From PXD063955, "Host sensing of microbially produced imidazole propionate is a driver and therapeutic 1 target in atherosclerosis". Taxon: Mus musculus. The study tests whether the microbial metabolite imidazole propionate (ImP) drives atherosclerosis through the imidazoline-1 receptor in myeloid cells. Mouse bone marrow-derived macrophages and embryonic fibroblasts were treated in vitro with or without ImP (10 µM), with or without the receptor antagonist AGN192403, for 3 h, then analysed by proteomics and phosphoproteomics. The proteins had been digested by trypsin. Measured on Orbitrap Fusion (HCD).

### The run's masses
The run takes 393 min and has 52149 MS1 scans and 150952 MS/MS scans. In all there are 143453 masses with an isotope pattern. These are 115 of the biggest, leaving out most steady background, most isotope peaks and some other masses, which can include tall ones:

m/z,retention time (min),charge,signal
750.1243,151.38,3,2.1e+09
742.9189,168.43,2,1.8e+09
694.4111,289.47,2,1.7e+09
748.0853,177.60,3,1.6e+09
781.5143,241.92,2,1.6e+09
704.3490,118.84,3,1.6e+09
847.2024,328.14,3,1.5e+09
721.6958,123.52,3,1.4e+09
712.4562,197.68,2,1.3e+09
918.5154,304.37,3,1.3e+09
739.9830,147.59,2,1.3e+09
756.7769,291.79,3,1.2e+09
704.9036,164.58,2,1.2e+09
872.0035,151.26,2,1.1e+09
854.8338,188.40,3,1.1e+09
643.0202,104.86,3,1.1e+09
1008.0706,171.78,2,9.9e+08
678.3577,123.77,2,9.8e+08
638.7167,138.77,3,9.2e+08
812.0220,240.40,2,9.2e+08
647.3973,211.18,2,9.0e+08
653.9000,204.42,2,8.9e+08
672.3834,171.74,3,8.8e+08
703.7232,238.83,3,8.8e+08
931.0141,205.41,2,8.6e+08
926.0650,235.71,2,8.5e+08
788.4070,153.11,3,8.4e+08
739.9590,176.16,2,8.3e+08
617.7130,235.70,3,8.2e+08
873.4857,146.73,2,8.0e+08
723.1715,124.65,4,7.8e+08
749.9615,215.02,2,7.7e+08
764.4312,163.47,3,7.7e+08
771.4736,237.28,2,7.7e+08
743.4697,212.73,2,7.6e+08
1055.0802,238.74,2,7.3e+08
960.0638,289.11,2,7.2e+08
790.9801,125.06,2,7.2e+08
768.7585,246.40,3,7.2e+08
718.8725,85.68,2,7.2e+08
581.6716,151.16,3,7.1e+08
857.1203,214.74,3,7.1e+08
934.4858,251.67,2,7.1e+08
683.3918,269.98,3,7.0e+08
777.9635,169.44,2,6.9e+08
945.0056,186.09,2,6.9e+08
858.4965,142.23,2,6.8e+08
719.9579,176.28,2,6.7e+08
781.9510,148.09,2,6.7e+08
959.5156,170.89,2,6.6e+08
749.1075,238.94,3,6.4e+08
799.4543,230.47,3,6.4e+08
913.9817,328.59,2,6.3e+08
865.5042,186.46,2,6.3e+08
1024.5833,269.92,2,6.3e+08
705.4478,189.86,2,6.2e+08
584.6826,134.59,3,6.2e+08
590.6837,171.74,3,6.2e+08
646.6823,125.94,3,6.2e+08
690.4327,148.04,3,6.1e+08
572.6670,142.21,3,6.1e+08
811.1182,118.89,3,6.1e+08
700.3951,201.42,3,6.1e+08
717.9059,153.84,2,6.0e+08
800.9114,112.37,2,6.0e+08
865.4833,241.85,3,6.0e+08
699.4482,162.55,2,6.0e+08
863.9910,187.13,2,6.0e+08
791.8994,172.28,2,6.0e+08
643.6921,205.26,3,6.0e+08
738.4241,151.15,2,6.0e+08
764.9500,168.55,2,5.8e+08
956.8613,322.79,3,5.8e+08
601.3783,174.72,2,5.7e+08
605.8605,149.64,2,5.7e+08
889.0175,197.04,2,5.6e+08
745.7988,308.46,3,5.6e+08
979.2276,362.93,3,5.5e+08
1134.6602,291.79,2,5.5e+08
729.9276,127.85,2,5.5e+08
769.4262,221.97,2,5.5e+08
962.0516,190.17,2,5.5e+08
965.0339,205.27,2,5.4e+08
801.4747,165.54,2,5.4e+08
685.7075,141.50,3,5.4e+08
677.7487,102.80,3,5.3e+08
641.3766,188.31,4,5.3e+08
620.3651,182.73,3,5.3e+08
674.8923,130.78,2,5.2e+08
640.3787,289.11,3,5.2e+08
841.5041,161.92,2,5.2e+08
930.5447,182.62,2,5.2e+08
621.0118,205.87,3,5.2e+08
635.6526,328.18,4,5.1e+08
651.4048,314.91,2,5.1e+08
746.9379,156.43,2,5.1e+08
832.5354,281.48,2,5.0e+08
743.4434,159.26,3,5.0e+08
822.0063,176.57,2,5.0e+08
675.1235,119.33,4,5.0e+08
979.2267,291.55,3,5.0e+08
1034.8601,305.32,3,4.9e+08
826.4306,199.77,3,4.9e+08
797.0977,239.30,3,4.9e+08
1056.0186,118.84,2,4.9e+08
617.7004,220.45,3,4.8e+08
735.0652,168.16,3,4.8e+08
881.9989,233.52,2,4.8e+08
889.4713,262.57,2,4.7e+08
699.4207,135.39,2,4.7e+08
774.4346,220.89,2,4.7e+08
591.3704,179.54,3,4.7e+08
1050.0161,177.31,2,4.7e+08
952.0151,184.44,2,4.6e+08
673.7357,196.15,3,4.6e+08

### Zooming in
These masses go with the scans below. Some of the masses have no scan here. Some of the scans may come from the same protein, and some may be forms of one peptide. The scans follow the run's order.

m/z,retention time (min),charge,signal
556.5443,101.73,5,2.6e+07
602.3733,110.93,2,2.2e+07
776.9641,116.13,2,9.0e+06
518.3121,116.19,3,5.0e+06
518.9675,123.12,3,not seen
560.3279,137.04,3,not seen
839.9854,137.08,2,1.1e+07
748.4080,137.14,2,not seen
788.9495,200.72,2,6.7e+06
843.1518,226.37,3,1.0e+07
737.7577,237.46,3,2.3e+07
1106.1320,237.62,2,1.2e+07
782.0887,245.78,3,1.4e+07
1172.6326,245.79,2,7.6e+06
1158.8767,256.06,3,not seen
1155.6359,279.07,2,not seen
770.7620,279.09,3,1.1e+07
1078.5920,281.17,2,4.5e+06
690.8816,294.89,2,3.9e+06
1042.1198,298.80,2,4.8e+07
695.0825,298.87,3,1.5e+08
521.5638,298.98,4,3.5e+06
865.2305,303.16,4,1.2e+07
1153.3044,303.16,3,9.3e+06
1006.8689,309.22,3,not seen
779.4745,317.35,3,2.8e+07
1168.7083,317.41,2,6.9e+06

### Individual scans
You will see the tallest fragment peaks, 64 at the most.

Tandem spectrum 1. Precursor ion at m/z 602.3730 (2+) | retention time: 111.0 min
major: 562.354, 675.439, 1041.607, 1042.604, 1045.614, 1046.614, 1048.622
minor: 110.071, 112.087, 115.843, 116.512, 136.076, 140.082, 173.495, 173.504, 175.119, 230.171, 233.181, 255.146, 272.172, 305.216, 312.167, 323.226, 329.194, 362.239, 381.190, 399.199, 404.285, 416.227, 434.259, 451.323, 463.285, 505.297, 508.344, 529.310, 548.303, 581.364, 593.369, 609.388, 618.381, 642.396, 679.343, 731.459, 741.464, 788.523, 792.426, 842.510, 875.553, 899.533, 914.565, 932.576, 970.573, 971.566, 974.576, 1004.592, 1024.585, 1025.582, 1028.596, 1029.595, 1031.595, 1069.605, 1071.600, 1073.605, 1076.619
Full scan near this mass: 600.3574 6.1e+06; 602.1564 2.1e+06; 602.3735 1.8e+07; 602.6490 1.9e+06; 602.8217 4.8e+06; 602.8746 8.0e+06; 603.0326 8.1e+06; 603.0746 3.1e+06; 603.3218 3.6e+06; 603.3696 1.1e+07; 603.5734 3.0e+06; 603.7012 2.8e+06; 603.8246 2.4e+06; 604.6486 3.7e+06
Suggested sequence: (+304.21)-GTVLLSGPR
Confidence: very strong, 99%
From: Large ribosomal subunit protein eL18 (Rpl18, P35980)
Assignments:
| m/z | ion |
|---|---|
| 112.087 | immonium R-NH3 |
| 175.119 | y1 |
| 255.146 | y2-NH3 |
| 272.172 | y2 |
| 305.216 | tag ion |
| 312.167 | y3-NH3 |
| 329.194 | y3 |
| 362.239 | b1 |
| 399.199 | y4-NH3 |
| 416.227 | y4 |
| 463.285 | b2 |
| 529.310 | y5 |
| 562.354 | b3 |
| 593.369 | precursor-H2O++ |
| 642.396 | y6 |
| 675.439 | b4 |
| 741.464 | y7 |
| 788.523 | b5 |
| 842.510 | y8 |
| 875.553 | b6 |
| 914.565 | b7-H2O |
| 932.576 | b7 |

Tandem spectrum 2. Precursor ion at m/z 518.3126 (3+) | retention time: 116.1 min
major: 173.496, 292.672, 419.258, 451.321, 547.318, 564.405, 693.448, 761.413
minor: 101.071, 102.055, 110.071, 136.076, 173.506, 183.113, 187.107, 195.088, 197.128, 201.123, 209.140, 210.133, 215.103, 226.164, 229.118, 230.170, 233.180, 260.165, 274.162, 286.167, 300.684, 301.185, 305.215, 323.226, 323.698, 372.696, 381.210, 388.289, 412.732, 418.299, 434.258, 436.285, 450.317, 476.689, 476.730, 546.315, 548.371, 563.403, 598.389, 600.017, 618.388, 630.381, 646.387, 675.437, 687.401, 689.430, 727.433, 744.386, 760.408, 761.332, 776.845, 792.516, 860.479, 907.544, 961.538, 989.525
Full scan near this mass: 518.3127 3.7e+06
Suggested sequence: (+304.21)-NQVDVEIK(+304.21)
Confidence: very strong, 99%
From: Rac GTPase-activating protein 1 (Racgap1, Q9WVM1)
Assignments:
| m/z | ion |
|---|---|
| 101.071 | immonium Q |
| 102.055 | immonium E |
| 187.107 | int VD-CO |
| 201.123 | int VE-CO |
| 215.103 | int VD |
| 226.164 | y1++ |
| 229.118 | int VE |
| 305.215 | tag ion |
| 419.258 | b1 |
| 451.321 | y1 |
| 547.318 | b2 |
| 564.405 | y2 |
| 618.388 | a3 |
| 646.387 | b3 |
| 675.437 | y3-H2O |
| 693.448 | y3 |
| 744.386 | b4-NH3 |
| 761.413 | b4 |
| 792.516 | y4 |
| 860.479 | b5 |
| 907.544 | y5 |
| 989.525 | b6 |

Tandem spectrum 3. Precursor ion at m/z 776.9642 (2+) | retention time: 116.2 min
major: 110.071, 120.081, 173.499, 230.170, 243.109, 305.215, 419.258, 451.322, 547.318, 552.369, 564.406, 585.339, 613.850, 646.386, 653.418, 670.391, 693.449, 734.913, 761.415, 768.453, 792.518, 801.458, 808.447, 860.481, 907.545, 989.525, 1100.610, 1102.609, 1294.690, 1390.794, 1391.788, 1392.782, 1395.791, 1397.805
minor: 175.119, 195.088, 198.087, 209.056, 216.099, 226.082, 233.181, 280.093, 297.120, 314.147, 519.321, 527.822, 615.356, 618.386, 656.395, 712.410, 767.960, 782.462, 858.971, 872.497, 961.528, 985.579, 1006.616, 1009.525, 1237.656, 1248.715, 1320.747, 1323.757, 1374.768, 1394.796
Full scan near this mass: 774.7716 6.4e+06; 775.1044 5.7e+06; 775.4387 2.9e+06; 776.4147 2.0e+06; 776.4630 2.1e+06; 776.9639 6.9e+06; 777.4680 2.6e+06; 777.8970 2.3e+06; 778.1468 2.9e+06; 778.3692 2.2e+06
Same neutral mass as scan 2, in a different charge state and at about the same time. The peaks in common include scan 2's b4, b5, b6, y1, y2, y3, y4 and y5.
Suggested sequence: (+304.21)-NQVDVEIK(+304.21)
Confidence: very strong, 99%
From: Rac GTPase-activating protein 1 (Racgap1, Q9WVM1)
Assignments:
| m/z | ion |
|---|---|
| 305.215 | tag ion |
| 419.258 | b1 |
| 451.322 | y1 |
| 519.321 | a2 |
| 547.318 | b2 |
| 564.406 | y2 |
| 618.386 | a3 |
| 646.386 | b3 |
| 693.449 | y3 |
| 761.415 | b4 |
| 767.960 | precursor-H2O++ |
| 768.453 | precursor-NH3++ |
| 792.518 | y4 |
| 860.481 | b5 |
| 907.545 | y5 |
| 961.528 | a6 |
| 989.525 | b6 |
| 1006.616 | y6 |
| 1102.609 | b7 |

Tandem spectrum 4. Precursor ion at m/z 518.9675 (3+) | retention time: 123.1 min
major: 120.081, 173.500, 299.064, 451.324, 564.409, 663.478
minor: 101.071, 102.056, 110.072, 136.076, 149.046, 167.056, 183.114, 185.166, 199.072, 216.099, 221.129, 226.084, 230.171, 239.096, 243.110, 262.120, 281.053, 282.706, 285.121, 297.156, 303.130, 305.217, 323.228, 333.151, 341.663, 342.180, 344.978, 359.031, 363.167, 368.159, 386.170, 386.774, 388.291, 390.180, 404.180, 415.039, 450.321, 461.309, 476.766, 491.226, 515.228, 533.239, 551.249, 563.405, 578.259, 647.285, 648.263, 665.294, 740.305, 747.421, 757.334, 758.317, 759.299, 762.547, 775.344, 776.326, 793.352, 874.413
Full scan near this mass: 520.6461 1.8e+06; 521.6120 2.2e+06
Suggested sequence: TNSTFNQVVLK(+304.21)
Confidence: very strong, 99%
From: Large ribosomal subunit protein eL18 (Rpl18, P35980)
Assignments:
| m/z | ion |
|---|---|
| 101.071 | immonium Q |
| 120.081 | immonium F |
| 199.072 | b2-NH3 |
| 216.099 | b2 |
| 243.110 | int NQ |
| 262.120 | int FN |
| 282.706 | y2++ |
| 285.121 | b3-H2O |
| 303.130 | b3 |
| 305.217 | tag ion |
| 342.180 | int NQV |
| 363.167 | int TFN |
| 386.170 | b4-H2O |
| 390.180 | int FNQ |
| 404.180 | b4 |
| 451.324 | y1 |
| 491.226 | int TFNQ |
| 533.239 | b5-H2O |
| 551.249 | b5 |
| 564.409 | y2 |
| 647.285 | b6-H2O |
| 648.263 | b6-NH3 |
| 663.478 | y3 |
| 665.294 | b6 |
| 762.547 | y4 |
| 775.344 | b7-H2O |
| 776.326 | b7-NH3 |
| 793.352 | b7 |
| 874.413 | b8-H2O |

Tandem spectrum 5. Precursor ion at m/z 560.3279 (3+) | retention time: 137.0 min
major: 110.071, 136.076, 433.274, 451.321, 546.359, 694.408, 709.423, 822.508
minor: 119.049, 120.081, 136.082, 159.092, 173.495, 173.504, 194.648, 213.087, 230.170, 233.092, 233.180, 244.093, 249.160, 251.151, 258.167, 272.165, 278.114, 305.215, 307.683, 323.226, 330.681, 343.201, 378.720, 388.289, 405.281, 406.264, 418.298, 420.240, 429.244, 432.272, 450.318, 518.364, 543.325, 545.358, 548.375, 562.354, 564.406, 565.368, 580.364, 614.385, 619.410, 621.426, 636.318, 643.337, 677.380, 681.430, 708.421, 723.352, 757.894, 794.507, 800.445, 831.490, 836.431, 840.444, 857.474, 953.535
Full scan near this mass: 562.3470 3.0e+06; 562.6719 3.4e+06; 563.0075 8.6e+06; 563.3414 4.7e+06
Suggested sequence: (+304.21)-QIYIYNEK(+304.21)
Confidence: very strong, 99%
From: Nuclear pore complex protein Nup93 (Nup93, Q8BJ71)
Assignments:
| m/z | ion |
|---|---|
| 136.076 | immonium Y |
| 244.093 | int NE |
| 278.114 | int YN |
| 305.215 | tag ion |
| 405.281 | a1 |
| 429.244 | y4++ |
| 433.274 | b1 |
| 451.321 | y1 |
| 518.364 | a2 |
| 546.359 | b2 |
| 562.354 | y2-H2O |
| 580.364 | y2 |
| 677.380 | y3-NH3 |
| 681.430 | a3 |
| 694.408 | y3 |
| 709.423 | b3 |
| 794.507 | a4 |
| 822.508 | b4 |
| 840.444 | y4-NH3 |
| 857.474 | y4 |
| 953.535 | y5-NH3 |

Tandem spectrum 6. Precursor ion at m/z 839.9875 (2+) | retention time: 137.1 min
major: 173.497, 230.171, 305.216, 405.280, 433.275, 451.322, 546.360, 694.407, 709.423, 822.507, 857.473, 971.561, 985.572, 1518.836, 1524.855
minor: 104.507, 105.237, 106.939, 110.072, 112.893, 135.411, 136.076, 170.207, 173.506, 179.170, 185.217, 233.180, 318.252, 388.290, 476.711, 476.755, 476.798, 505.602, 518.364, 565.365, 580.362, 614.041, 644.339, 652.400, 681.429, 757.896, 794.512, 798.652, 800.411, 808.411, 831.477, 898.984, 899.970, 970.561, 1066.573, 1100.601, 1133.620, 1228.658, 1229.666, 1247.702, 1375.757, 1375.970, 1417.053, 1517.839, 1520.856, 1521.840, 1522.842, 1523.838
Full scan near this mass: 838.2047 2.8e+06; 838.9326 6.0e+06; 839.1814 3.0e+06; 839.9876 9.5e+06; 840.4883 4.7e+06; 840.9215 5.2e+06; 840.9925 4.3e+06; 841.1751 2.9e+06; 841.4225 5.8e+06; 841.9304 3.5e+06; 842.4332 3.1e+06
Same neutral mass as scan 5, at another charge and at about the same time. The peaks in common include scan 5's b1, b2, b3, b4, y1, y2, y3 and y4.
Suggested sequence: (+304.21)-QIYIYNEK(+304.21)
Confidence: very strong, 99%
From: Nuclear pore complex protein Nup93 (Nup93, Q8BJ71)
Assignments:
| m/z | ion |
|---|---|
| 136.076 | immonium Y |
| 305.216 | tag ion |
| 405.280 | a1 |
| 433.275 | b1 |
| 451.322 | y1 |
| 518.364 | a2 |
| 546.360 | b2 |
| 580.362 | y2 |
| 681.429 | a3 |
| 694.407 | y3 |
| 709.423 | b3 |
| 794.512 | a4 |
| 822.507 | b4 |
| 831.477 | precursor-NH3++ |
| 857.473 | y4 |
| 970.561 | y5 |
| 985.572 | b5 |
| 1133.620 | y6 |
| 1228.658 | b7 |
| 1229.666 | b7 isotope |

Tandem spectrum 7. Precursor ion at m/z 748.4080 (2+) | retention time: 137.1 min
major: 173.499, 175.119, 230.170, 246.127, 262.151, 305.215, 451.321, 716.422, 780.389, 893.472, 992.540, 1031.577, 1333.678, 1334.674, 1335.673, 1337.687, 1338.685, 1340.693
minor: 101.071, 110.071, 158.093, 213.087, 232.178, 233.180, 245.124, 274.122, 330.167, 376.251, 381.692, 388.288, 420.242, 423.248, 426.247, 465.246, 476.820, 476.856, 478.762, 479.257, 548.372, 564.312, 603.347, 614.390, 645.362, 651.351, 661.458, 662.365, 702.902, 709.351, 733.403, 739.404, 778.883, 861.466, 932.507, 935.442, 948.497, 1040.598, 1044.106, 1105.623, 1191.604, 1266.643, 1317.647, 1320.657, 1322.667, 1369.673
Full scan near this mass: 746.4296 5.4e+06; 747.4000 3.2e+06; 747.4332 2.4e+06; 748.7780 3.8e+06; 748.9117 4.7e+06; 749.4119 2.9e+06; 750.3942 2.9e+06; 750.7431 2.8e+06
Suggested sequence: (+304.21)-C(+57.02)VSELVIESR
Confidence: very strong, 99%
From: Nuclear pore complex protein Nup93 (Nup93, Q8BJ71)
Assignments:
| m/z | ion |
|---|---|
| 158.093 | y1-NH3 |
| 175.119 | y1 |
| 245.124 | y2-NH3 |
| 262.151 | y2 |
| 305.215 | tag ion |
| 330.167 | int SEL |
| 465.246 | b1 |
| 564.312 | b2 |
| 603.347 | y5 |
| 651.351 | b3 |
| 716.422 | y6 |
| 739.404 | precursor-H2O++ |
| 780.389 | b4 |
| 893.472 | b5 |
| 932.507 | y8 |
| 992.540 | b6 |
| 1031.577 | y9 |
| 1105.623 | b7 |

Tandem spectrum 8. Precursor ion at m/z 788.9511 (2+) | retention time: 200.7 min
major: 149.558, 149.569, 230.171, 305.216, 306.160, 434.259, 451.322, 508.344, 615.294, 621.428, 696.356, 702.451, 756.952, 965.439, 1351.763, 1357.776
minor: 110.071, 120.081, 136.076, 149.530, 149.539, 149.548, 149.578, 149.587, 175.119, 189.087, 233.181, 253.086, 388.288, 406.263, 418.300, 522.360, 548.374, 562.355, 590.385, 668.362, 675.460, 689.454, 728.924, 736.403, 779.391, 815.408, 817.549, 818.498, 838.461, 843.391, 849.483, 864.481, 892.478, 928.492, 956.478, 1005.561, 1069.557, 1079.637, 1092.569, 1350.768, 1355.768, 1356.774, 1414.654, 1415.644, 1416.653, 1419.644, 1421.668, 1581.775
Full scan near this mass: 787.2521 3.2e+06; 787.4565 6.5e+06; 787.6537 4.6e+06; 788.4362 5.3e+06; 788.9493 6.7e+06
Suggested sequence: (+304.21)-EFDM(+15.99)ILGK(+304.21)
Confidence: very strong, 99%
From: Nuclear pore complex protein Nup93 (Nup93, Q8BJ71)
Assignments:
| m/z | ion |
|---|---|
| 120.081 | immonium F |
| 305.216 | tag ion |
| 406.263 | a1 |
| 434.259 | b1 |
| 451.322 | y1 |
| 508.344 | y2 |
| 621.428 | y3 |
| 668.362 | a3 |
| 696.356 | b3 |
| 756.952 | precursor-CH4SO++ |
| 779.391 | b4-CH4SO |
| 817.549 | y5-CH4SO |
| 843.391 | b4 |
| 892.478 | b5-CH4SO |
| 956.478 | b5 |
| 1005.561 | b6-CH4SO |
| 1069.557 | b6 |

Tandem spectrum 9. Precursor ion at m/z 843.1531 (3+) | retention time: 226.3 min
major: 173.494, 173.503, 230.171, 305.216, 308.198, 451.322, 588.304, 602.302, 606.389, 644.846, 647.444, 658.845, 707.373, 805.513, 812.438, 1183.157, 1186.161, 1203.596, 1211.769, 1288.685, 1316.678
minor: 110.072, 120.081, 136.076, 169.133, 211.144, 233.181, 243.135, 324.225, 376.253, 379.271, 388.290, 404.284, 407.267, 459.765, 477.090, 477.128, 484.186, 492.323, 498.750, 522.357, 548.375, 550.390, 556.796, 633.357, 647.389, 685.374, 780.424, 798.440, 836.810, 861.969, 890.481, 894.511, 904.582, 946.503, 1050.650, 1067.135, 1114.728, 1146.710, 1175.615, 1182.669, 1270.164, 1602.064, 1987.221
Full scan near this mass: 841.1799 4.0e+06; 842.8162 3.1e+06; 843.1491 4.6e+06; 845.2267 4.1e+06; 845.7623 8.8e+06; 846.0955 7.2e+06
Suggested sequence: (+304.21)-DRC(+57.02)PLPC(+57.02)IPPLVGTPVK(+304.21)
Confidence: very strong, 99%
From: Rac GTPase-activating protein 1 (Racgap1, Q9WVM1)
Assignments:
| m/z | ion |
|---|---|
| 211.144 | int PL |
| 305.216 | tag ion |
| 308.198 | int PLP |
| 324.225 | y3++ |
| 407.267 | int PPLV |
| 451.322 | y1 |
| 550.390 | y2 |
| 602.302 | b7++ |
| 606.389 | y9++ |
| 647.444 | y3 |
| 658.845 | b8++ |
| 707.373 | b9++ |
| 805.513 | y5 |
| 812.438 | b11++ |
| 861.969 | b12++ |
| 890.481 | b13++ |
| 904.582 | y6 |
| 946.503 | b5 |
| 1114.728 | y8 |
| 1203.596 | b7 |
| 1211.769 | y9 |
| 1288.685 | a8 |
| 1316.678 | b8 |

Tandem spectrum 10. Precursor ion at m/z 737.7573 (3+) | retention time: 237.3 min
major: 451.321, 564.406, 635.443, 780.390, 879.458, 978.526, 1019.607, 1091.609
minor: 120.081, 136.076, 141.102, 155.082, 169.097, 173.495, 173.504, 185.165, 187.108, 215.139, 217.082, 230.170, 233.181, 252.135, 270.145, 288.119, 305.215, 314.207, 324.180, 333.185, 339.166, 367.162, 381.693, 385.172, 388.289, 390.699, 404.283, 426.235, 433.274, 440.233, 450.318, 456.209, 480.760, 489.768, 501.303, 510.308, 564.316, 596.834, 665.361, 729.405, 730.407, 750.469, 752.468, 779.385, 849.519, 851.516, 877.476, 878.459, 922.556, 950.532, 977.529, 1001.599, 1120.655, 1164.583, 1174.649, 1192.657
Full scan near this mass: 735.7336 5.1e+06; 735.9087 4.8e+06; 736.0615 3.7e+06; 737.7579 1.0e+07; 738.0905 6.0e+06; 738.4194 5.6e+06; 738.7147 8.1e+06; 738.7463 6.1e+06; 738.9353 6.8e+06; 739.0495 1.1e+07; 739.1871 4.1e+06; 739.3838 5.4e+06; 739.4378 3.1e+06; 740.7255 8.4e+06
Suggested sequence: (+304.21)-QMTDVVLTPATDALK(+304.21)
Confidence: very strong, 99%
From: Nuclear pore complex protein Nup93 (Nup93, Q8BJ71)
Assignments:
| m/z | ion |
|---|---|
| 141.102 | int PA-CO |
| 169.097 | int PA |
| 215.139 | int LT |
| 217.082 | int TD |
| 252.135 | int TPA-H2O |
| 270.145 | int TPA |
| 288.119 | int ATD |
| 305.215 | tag ion |
| 314.207 | int VLT |
| 385.172 | int PATD |
| 433.274 | b1 |
| 451.321 | y1 |
| 456.209 | int PATDA |
| 501.303 | y7-H2O++ |
| 510.308 | y7++ |
| 564.316 | b2 |
| 564.406 | y2 |
| 635.443 | y3 |
| 665.361 | b3 |
| 750.469 | y4 |
| 780.390 | b4 |
| 851.516 | y5 |
| 879.458 | b5 |
| 922.556 | y6 |
| 950.532 | a6 |
| 978.526 | b6 |
| 1001.599 | y7-H2O |
| 1019.607 | y7 |
| 1091.609 | b7 |
| 1120.655 | y8 |
| 1174.649 | b8-H2O |
| 1192.657 | b8 |

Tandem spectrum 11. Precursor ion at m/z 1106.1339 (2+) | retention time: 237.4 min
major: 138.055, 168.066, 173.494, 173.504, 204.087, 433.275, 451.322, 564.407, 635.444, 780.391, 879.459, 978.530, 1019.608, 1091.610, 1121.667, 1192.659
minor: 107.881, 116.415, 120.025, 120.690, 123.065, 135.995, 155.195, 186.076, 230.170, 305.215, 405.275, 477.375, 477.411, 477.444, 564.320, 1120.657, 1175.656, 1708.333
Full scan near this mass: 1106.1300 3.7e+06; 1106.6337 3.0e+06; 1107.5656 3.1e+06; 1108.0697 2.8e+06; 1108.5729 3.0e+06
Same neutral mass as scan 10, in a different charge state and at about the same time. Shared peaks include scan 10's b6, b7, b8, y1, y2, y3, y7 and y8.
Suggested sequence: (+304.21)-QMTDVVLTPATDALK(+304.21)
Confidence: very strong, 99%
From: Nuclear pore complex protein Nup93 (Nup93, Q8BJ71)
Assignments:
| m/z | ion |
|---|---|
| 305.215 | tag ion |
| 405.275 | a1 |
| 433.275 | b1 |
| 451.322 | y1 |
| 564.320 | b2 |
| 564.407 | y2 |
| 635.444 | y3 |
| 780.391 | b4 |
| 879.459 | b5 |
| 978.530 | b6 |
| 1019.608 | y7 |
| 1091.610 | b7 |
| 1120.657 | y8 |
| 1121.667 | y8 isotope |
| 1192.659 | b8 |

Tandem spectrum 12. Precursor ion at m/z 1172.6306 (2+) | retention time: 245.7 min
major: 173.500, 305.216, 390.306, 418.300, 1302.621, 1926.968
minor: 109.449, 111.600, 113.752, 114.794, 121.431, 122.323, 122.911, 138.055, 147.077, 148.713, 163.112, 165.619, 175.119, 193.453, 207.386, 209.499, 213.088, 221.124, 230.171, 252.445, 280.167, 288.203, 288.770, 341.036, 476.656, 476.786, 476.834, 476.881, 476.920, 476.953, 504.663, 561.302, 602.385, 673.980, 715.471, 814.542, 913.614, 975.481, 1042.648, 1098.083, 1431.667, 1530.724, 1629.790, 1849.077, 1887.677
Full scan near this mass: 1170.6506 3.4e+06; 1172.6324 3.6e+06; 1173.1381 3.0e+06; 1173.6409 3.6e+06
Suggested sequence: (+304.21)-LPSIVVEPTEGEVESGELR
Confidence: very strong, 99%
From: Protein LBH (Lbh, Q9CX60)
Assignments:
| m/z | ion |
|---|---|
| 175.119 | y1 |
| 288.203 | y2 |
| 305.216 | tag ion |
| 390.306 | a1 |
| 418.300 | b1 |
| 561.302 | y5 |
| 602.385 | b3 |
| 715.471 | b4 |
| 814.542 | b5 |
| 913.614 | b6 |
| 975.481 | y9 |
| 1042.648 | b7 |
| 1302.621 | y12 |
| 1431.667 | y13 |
| 1530.724 | y14 |
| 1629.790 | y15 |
| 1926.968 | y18 |

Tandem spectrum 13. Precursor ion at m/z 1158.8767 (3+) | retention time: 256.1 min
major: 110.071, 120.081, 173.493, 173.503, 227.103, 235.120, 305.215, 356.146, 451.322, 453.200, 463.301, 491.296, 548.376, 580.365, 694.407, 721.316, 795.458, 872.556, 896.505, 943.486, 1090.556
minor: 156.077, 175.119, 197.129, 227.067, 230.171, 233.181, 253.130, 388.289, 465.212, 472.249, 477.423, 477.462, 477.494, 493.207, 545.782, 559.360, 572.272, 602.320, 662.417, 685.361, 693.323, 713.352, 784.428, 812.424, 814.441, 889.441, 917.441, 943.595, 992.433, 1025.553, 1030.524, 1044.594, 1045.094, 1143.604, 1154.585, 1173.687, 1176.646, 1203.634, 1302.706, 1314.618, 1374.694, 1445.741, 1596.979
Suggested sequence: (+304.21)-WPPEEFLVQEDEQDNC(+57.02)EETTNEK(+304.21)
Confidence: very strong, 99%
From: Protein LBH (Lbh, Q9CX60)
Assignments:
| m/z | ion |
|---|---|
| 120.081 | immonium F |
| 305.215 | tag ion |
| 356.146 | int PEE |
| 451.322 | y1 |
| 453.200 | int PPEE |
| 463.301 | a1 |
| 491.296 | b1 |
| 580.365 | y2 |
| 694.407 | y3 |
| 713.352 | int PPEEFL |
| 795.458 | y4 |
| 814.441 | b4 |
| 896.505 | y5 |
| 943.486 | b5 |
| 1025.553 | y6 |
| 1090.556 | b6 |
| 1154.585 | y7 |
| 1203.634 | b7 |
| 1302.706 | b8 |
| 1314.618 | y8 |

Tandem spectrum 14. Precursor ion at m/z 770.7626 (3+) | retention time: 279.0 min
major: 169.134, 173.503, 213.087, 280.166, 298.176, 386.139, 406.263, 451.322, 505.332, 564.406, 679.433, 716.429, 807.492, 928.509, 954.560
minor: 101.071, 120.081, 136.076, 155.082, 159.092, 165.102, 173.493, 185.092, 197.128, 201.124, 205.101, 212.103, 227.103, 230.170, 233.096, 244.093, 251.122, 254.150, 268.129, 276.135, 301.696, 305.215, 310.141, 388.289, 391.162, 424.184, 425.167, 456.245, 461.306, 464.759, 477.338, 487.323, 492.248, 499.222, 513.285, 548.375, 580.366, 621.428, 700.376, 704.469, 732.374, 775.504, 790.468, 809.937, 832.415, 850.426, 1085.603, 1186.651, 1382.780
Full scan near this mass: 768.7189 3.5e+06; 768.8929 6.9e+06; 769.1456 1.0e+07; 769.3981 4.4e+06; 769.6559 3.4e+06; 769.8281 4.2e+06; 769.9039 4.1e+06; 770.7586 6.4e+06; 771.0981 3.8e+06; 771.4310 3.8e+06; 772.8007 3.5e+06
Suggested sequence: (+304.21)-TVPNPDPVTMFQDIK(+304.21)
Confidence: very strong, 99%
From: Rac GTPase-activating protein 1 (Racgap1, Q9WVM1)
Assignments:
| m/z | ion |
|---|---|
| 101.071 | immonium Q |
| 120.081 | immonium F |
| 169.134 | int VP-CO |
| 185.092 | int PD-CO |
| 197.128 | int VP |
| 201.124 | int VT |
| 205.101 | int TM-CO |
| 212.103 | int PN |
| 213.087 | int PD |
| 233.096 | int TM |
| 244.093 | int QD |
| 276.135 | int FQ |
| 280.166 | int PVT-H2O |
| 298.176 | int PVT |
| 305.215 | tag ion |
| 310.141 | int PDP |
| 391.162 | int FQD |
| 406.263 | b1 |
| 424.184 | int PNPD |
| 451.322 | y1 |
| 477.338 | a2 |
| 487.323 | b2-H2O |
| 505.332 | b2 |
| 564.406 | y2 |
| 679.433 | y3 |
| 716.429 | b4 |
| 790.468 | y4-NH3 |
| 807.492 | y4 |
| 928.509 | b6 |
| 954.560 | y5 |
| 1085.603 | y6 |
| 1186.651 | y7 |
| 1382.780 | y9 |

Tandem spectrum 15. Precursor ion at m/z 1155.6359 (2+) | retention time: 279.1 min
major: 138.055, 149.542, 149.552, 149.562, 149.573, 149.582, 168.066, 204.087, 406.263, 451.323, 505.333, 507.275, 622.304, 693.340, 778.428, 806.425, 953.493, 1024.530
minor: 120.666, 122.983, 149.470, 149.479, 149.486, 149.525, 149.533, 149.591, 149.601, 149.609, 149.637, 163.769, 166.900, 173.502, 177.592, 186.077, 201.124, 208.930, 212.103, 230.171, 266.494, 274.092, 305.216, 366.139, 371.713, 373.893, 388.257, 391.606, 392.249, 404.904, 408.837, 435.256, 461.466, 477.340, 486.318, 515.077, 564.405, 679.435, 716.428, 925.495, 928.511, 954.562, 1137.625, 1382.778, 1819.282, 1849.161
Same neutral mass as scan 14, at another charge and at about the same time. Recurring here: scan 14's b2, b4, b6, y1, y2, y3, y5 and y9.
Suggested sequence: (+304.21)-TVPNPDPVTMFQDIK(+304.21)
Confidence: very strong, 99%
From: Rac GTPase-activating protein 1 (Racgap1, Q9WVM1)
Assignments:
| m/z | ion |
|---|---|
| 305.216 | tag ion |
| 406.263 | b1 |
| 451.323 | y1 |
| 477.340 | a2 |
| 505.333 | b2 |
| 564.405 | y2 |
| 679.435 | y3 |
| 716.428 | b4 |
| 928.511 | b6 |
| 954.562 | y5 |
| 1382.778 | y9 |

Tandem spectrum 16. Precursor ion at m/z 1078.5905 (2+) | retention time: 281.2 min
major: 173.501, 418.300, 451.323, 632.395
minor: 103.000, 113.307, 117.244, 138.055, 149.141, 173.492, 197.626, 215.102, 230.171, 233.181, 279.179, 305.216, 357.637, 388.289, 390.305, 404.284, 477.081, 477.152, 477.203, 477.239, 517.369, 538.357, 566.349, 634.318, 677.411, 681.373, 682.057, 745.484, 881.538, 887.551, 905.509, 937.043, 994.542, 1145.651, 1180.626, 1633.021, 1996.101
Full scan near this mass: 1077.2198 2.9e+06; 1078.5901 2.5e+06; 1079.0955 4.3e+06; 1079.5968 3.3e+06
Suggested sequence: (+304.21)-LVDLC(+57.02)ASVAELDDK(+304.21)
Confidence: very strong, 99%
From: Nuclear pore complex protein Nup93 (Nup93, Q8BJ71)
Assignments:
| m/z | ion |
|---|---|
| 305.216 | tag ion |
| 390.305 | a1 |
| 418.300 | b1 |
| 451.323 | y1 |
| 517.369 | b2 |
| 566.349 | y2 |
| 632.395 | b3 |
| 681.373 | y3 |
| 745.484 | b4 |
| 905.509 | b5 |
| 994.542 | y6 |

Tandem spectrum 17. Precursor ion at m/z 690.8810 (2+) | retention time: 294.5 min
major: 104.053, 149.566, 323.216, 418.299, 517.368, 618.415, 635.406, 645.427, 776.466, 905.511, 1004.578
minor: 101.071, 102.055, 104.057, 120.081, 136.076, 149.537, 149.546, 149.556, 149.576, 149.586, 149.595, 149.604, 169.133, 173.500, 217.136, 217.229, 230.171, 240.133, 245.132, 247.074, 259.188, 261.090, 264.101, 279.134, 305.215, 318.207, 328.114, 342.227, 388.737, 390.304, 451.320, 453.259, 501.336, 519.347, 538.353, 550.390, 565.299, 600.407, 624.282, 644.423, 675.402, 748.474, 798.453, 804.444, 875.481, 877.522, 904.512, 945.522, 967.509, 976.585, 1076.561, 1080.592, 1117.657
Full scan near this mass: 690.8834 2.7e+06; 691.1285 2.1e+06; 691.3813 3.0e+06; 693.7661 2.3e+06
Suggested sequence: (+304.21)-LVQMEVLMN
Confidence: very strong, 99%
From: Nuclear pore complex protein Nup93 (Nup93, Q8BJ71)
Assignments:
| m/z | ion |
|---|---|
| 101.071 | immonium Q |
| 102.055 | immonium E |
| 104.053 | immonium M |
| 217.136 | int LM-CO |
| 245.132 | int LM |
| 247.074 | y2-NH3 |
| 261.090 | int ME |
| 264.101 | y2 |
| 305.215 | tag ion |
| 390.304 | a1 |
| 418.299 | b1 |
| 517.368 | b2 |
| 645.427 | b3 |
| 748.474 | a4 |
| 776.466 | b4 |
| 905.511 | b5 |
| 976.585 | a6 |
| 1004.578 | b6 |
| 1117.657 | b7 |

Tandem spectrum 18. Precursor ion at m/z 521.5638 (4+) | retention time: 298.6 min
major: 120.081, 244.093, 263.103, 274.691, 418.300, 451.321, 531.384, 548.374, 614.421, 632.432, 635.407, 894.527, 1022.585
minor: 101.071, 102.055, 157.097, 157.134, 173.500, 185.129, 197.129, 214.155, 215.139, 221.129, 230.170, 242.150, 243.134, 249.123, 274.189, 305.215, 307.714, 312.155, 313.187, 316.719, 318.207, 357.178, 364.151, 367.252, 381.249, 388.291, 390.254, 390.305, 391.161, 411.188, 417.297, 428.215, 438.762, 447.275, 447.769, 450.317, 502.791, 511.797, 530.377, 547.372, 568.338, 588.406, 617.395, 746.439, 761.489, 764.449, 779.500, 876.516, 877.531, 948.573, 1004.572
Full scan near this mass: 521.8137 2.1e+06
Suggested sequence: (+304.21)-ILTFDQLALESPK(+304.21)
Confidence: very strong, 99%
From: Large ribosomal subunit protein eL18 (Rpl18, P35980)
Assignments:
| m/z | ion |
|---|---|
| 101.071 | immonium Q |
| 102.055 | immonium E |
| 120.081 | immonium F |
| 157.134 | int LA-CO |
| 185.129 | int LA |
| 197.129 | int LT-H2O |
| 214.155 | int QL-CO |
| 215.139 | int LT |
| 221.129 | int TF-CO |
| 242.150 | int QL |
| 243.134 | int LE |
| 244.093 | int DQ |
| 249.123 | int TF |
| 263.103 | int FD |
| 274.691 | y2++ |
| 305.215 | tag ion |
| 313.187 | int QLA |
| 318.207 | y3++ |
| 357.178 | int DQL |
| 364.151 | int TFD |
| 390.305 | a1 |
| 391.161 | int FDQ |
| 418.300 | b1 |
| 428.215 | int DQLA |
| 451.321 | y1 |
| 531.384 | b2 |
| 548.374 | y2 |
| 614.421 | b3-H2O |
| 617.395 | y3-H2O |
| 632.432 | b3 |
| 635.407 | y3 |
| 746.439 | y4-H2O |
| 761.489 | b4-H2O |
| 764.449 | y4 |
| 779.500 | b4 |
| 876.516 | b5-H2O |
| 877.531 | y5 |
| 894.527 | b5 |
| 948.573 | y6 |
| 1004.572 | b6-H2O |
| 1022.585 | b6 |

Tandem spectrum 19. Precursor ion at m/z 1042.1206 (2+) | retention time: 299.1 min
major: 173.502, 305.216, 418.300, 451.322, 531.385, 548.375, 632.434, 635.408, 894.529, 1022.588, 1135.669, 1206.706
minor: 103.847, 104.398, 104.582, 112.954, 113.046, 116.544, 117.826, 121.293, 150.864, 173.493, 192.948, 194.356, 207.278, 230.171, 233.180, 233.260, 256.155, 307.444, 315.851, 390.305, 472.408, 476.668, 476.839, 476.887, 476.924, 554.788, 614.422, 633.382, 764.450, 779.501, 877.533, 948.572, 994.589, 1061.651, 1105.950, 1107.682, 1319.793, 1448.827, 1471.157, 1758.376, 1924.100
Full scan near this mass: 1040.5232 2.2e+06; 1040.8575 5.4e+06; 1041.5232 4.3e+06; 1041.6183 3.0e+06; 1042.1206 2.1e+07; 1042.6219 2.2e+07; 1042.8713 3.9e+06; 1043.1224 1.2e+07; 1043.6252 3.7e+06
Same neutral mass as scan 18, at another charge. Recurring here: that scan's b5, b6, y1, y2, y3, y4, y5 and y6.
Suggested sequence: (+304.21)-ILTFDQLALESPK(+304.21)
Confidence: very strong, 99%
From: Large ribosomal subunit protein eL18 (Rpl18, P35980)
Assignments:
| m/z | ion |
|---|---|
| 305.216 | tag ion |
| 390.305 | a1 |
| 418.300 | b1 |
| 451.322 | y1 |
| 531.385 | b2 |
| 548.375 | y2 |
| 614.422 | b3-H2O |
| 632.434 | b3 |
| 635.408 | y3 |
| 764.450 | y4 |
| 779.501 | b4 |
| 877.533 | y5 |
| 894.529 | b5 |
| 948.572 | y6 |
| 994.589 | a6 |
| 1022.588 | b6 |
| 1061.651 | y7 |
| 1107.682 | a7 |
| 1135.669 | b7 |
| 1206.706 | b8 |
| 1319.793 | b9 |
| 1448.827 | b10 |

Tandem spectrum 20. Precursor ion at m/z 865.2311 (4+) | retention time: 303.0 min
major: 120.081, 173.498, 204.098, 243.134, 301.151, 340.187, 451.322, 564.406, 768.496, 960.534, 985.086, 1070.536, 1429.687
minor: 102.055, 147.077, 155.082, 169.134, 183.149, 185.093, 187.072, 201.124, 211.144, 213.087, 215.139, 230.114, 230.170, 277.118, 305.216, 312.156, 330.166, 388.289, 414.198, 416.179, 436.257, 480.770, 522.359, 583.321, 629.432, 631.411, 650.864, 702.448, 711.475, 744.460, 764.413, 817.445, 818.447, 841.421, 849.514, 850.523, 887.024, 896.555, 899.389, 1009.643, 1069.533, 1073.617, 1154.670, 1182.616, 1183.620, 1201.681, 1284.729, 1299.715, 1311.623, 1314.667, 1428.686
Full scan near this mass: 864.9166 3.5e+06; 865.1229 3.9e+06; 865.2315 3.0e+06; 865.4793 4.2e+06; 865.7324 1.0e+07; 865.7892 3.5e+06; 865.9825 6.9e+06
Suggested sequence: LESLSAATTFEPLEPVK(+304.21)DTDIQGFLK(+304.21)
Confidence: strong, 90%
From: Nuclear pore complex protein Nup93 (Nup93, Q8BJ71)
Assignments:
| m/z | ion |
|---|---|
| 102.055 | immonium E |
| 120.081 | immonium F |
| 215.139 | a2 |
| 230.114 | int SAA |
| 243.134 | b2 |
| 305.216 | tag ion |
| 312.156 | b3-H2O |
| 330.166 | b3 |
| 340.187 | int EPL |
| 414.198 | int DIQG |
| 451.322 | y1 |
| 564.406 | y2 |
| 629.432 | int PVK(+304.21) |
| 711.475 | y3 |
| 744.460 | int PVK(+304.21)D |
| 764.413 | int K(+304.21)DTD |
| 768.496 | y4 |
| 887.024 | y10++ |
| 896.555 | y5 |
| 960.534 | int PVK(+304.21)DTD |
| 985.086 | y12++ |
| 1009.643 | y6 |
| 1154.670 | y15++ |

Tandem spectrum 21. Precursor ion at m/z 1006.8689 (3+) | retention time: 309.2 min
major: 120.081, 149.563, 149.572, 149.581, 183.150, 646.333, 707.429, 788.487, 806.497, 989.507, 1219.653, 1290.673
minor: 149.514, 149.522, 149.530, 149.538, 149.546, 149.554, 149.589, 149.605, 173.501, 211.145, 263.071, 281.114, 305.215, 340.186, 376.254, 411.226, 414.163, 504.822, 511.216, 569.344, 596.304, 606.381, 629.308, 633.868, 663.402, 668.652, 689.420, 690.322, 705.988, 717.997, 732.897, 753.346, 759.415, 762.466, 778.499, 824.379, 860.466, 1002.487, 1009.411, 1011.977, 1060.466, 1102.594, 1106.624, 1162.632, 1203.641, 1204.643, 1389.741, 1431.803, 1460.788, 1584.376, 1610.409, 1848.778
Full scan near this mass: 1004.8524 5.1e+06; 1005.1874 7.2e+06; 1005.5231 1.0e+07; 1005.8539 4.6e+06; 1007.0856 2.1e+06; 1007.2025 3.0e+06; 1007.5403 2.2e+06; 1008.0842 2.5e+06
Suggested sequence: (+304.21)-TTVTVPSDGGPIEAVSTIETLPSWTR
Confidence: very strong, 99%
From: Rac GTPase-activating protein 1 (Racgap1, Q9WVM1)
Assignments:
| m/z | ion |
|---|---|
| 183.150 | int PI-CO |
| 211.145 | int PI |
| 305.215 | tag ion |
| 340.186 | int PIE |
| 411.226 | int PIEA |
| 414.163 | int PSDGG |
| 511.216 | int PSDGGP |
| 606.381 | b3 |
| 629.308 | y5-NH3 |
| 646.333 | y5 |
| 689.420 | b4-H2O |
| 707.429 | b4 |
| 759.415 | y6 |
| 778.499 | a5 |
| 788.487 | b5-H2O |
| 806.497 | b5 |
| 860.466 | y7 |
| 989.507 | y8 |
| 1102.594 | y9 |
| 1162.632 | b9 |
| 1203.641 | y10 |
| 1204.643 | y10 isotope |
| 1219.653 | b10 |
| 1290.673 | y11 |
| 1389.741 | y12 |
| 1460.788 | y13 |

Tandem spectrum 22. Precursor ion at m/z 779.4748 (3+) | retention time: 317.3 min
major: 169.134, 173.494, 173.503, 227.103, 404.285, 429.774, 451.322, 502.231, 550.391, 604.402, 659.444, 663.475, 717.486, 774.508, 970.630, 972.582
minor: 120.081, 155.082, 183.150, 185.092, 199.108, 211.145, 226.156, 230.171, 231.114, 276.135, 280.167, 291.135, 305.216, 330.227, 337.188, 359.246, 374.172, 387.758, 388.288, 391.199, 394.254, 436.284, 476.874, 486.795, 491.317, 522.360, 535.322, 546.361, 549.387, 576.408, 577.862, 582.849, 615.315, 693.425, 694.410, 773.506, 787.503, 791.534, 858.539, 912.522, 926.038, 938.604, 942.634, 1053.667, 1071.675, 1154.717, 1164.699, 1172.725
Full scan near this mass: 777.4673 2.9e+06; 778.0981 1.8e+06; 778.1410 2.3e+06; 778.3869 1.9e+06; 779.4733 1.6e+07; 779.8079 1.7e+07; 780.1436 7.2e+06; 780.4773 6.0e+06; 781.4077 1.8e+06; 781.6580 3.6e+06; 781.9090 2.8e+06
Suggested sequence: (+304.21)-VSLLGPVTTPEFQLVK(+304.21)
Confidence: very strong, 99%
From: Rac GTPase-activating protein 1 (Racgap1, Q9WVM1)
Assignments:
| m/z | ion |
|---|---|
| 120.081 | immonium F |
| 155.082 | int GP |
| 199.108 | int TP |
| 227.103 | int PE |
| 276.135 | int FQ |
| 305.216 | tag ion |
| 374.172 | int PEF |
| 387.758 | y4-NH3++ |
| 404.285 | b1 |
| 451.322 | y1 |
| 491.317 | b2 |
| 502.231 | int PEFQ |
| 550.391 | y2 |
| 576.408 | a3 |
| 582.849 | y7++ |
| 604.402 | b3 |
| 615.315 | int PEFQL |
| 663.475 | y3 |
| 717.486 | b4 |
| 774.508 | b5 |
| 791.534 | y4 |
| 938.604 | y5 |
| 942.634 | a7 |
| 970.630 | b7 |
| 1053.667 | b8-H2O |
| 1071.675 | b8 |
| 1154.717 | b9-H2O |
| 1164.699 | y7 |
| 1172.725 | b9 |

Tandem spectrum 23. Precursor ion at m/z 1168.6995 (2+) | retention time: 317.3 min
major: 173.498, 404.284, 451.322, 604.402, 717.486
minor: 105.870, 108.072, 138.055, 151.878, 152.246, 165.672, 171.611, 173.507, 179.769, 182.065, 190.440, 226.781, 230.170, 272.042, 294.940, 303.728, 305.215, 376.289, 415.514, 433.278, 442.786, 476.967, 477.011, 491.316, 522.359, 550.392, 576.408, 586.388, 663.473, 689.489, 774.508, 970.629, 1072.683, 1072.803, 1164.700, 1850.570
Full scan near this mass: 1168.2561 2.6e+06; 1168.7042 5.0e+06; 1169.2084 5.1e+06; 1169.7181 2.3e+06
Same neutral mass as scan 22, at another charge and at about the same time. Recurring here: scan 22's b3, b4, b5, b7, y1, y2, y3 and y7.
Suggested sequence: (+304.21)-VSLLGPVTTPEFQLVK(+304.21)
Confidence: strong, 90%
From: Rac GTPase-activating protein 1 (Racgap1, Q9WVM1)
Assignments:
| m/z | ion |
|---|---|
| 305.215 | tag ion |
| 376.289 | a1 |
| 404.284 | b1 |
| 451.322 | y1 |
| 491.316 | b2 |
| 550.392 | y2 |
| 576.408 | a3 |
| 586.388 | b3-H2O |
| 604.402 | b3 |
| 663.473 | y3 |
| 689.489 | a4 |
| 717.486 | b4 |
| 774.508 | b5 |
| 970.629 | b7 |
| 1164.700 | y7 |

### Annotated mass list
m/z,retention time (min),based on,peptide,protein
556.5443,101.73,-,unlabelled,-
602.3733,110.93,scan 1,(+304.21)-GTVLLSGPR,Rpl18
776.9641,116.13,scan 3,(+304.21)-NQVDVEIK(+304.21),Racgap1
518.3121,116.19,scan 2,(+304.21)-NQVDVEIK(+304.21),Racgap1
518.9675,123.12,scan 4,TNSTFNQVVLK(+304.21),Rpl18
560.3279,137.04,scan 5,(+304.21)-QIYIYNEK(+304.21),Nup93
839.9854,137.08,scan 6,(+304.21)-QIYIYNEK(+304.21),Nup93
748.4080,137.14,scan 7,(+304.21)-C(+57.02)VSELVIESR,Nup93
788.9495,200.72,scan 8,(+304.21)-EFDM(+15.99)ILGK(+304.21),Nup93
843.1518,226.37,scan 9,(+304.21)-DRC(+57.02)PLPC(+57.02)IPPLVGTPVK(+304.21),Racgap1
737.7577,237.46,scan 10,(+304.21)-QMTDVVLTPATDALK(+304.21),Nup93
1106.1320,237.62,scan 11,(+304.21)-QMTDVVLTPATDALK(+304.21),Nup93
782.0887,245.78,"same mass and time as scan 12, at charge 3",(+304.21)-LPSIVVEPTEGEVESGELR,Lbh
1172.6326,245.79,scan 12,(+304.21)-LPSIVVEPTEGEVESGELR,Lbh
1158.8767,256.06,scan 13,(+304.21)-WPPEEFLVQEDEQDNC(+57.02)EETTNEK(+304.21),Lbh
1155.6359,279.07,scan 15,(+304.21)-TVPNPDPVTMFQDIK(+304.21),Racgap1
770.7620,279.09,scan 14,(+304.21)-TVPNPDPVTMFQDIK(+304.21),Racgap1
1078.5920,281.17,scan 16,(+304.21)-LVDLC(+57.02)ASVAELDDK(+304.21),Nup93
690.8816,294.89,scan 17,(+304.21)-LVQMEVLMN,Nup93
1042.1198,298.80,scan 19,(+304.21)-ILTFDQLALESPK(+304.21),Rpl18
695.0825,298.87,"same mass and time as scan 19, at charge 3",(+304.21)-ILTFDQLALESPK(+304.21),Rpl18
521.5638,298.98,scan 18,(+304.21)-ILTFDQLALESPK(+304.21),Rpl18
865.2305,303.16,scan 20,LESLSAATTFEPLEPVK(+304.21)DTDIQGFLK(+304.21),Nup93
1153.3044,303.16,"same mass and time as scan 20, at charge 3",LESLSAATTFEPLEPVK(+304.21)DTDIQGFLK(+304.21),Nup93
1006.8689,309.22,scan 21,(+304.21)-TTVTVPSDGGPIEAVSTIETLPSWTR,Racgap1
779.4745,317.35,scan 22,(+304.21)-VSLLGPVTTPEFQLVK(+304.21),Racgap1
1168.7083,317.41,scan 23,(+304.21)-VSLLGPVTTPEFQLVK(+304.21),Racgap1

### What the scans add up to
- Scans 1, 4, 18 and 19: 3 peptides of Large ribosomal subunit protein eL18 (Rpl18, P35980). These scans cover residues 39-49, 120-132 and 135-143 of its 188 residues.
- Scans 2, 3, 9, 14, 15, 21, 22 and 23: 5 peptides of Rac GTPase-activating protein 1 (Racgap1, Q9WVM1). These scans cover residues 78-85, 220-245, 330-346, 509-523 and 569-584 of its 628 residues.
- Scans 5, 6, 7, 8, 10, 11, 16, 17 and 20: 7 peptides of Nuclear pore complex protein Nup93 (Nup93, Q8BJ71). These scans cover residues 78-103, 188-195, 205-218, 229-243, 569-586 and 811-819 of its 819 residues.
- Scans 12 and 13: 2 peptides of Protein LBH (Lbh, Q9CX60). These scans cover residues 61-102 of its 105 residues.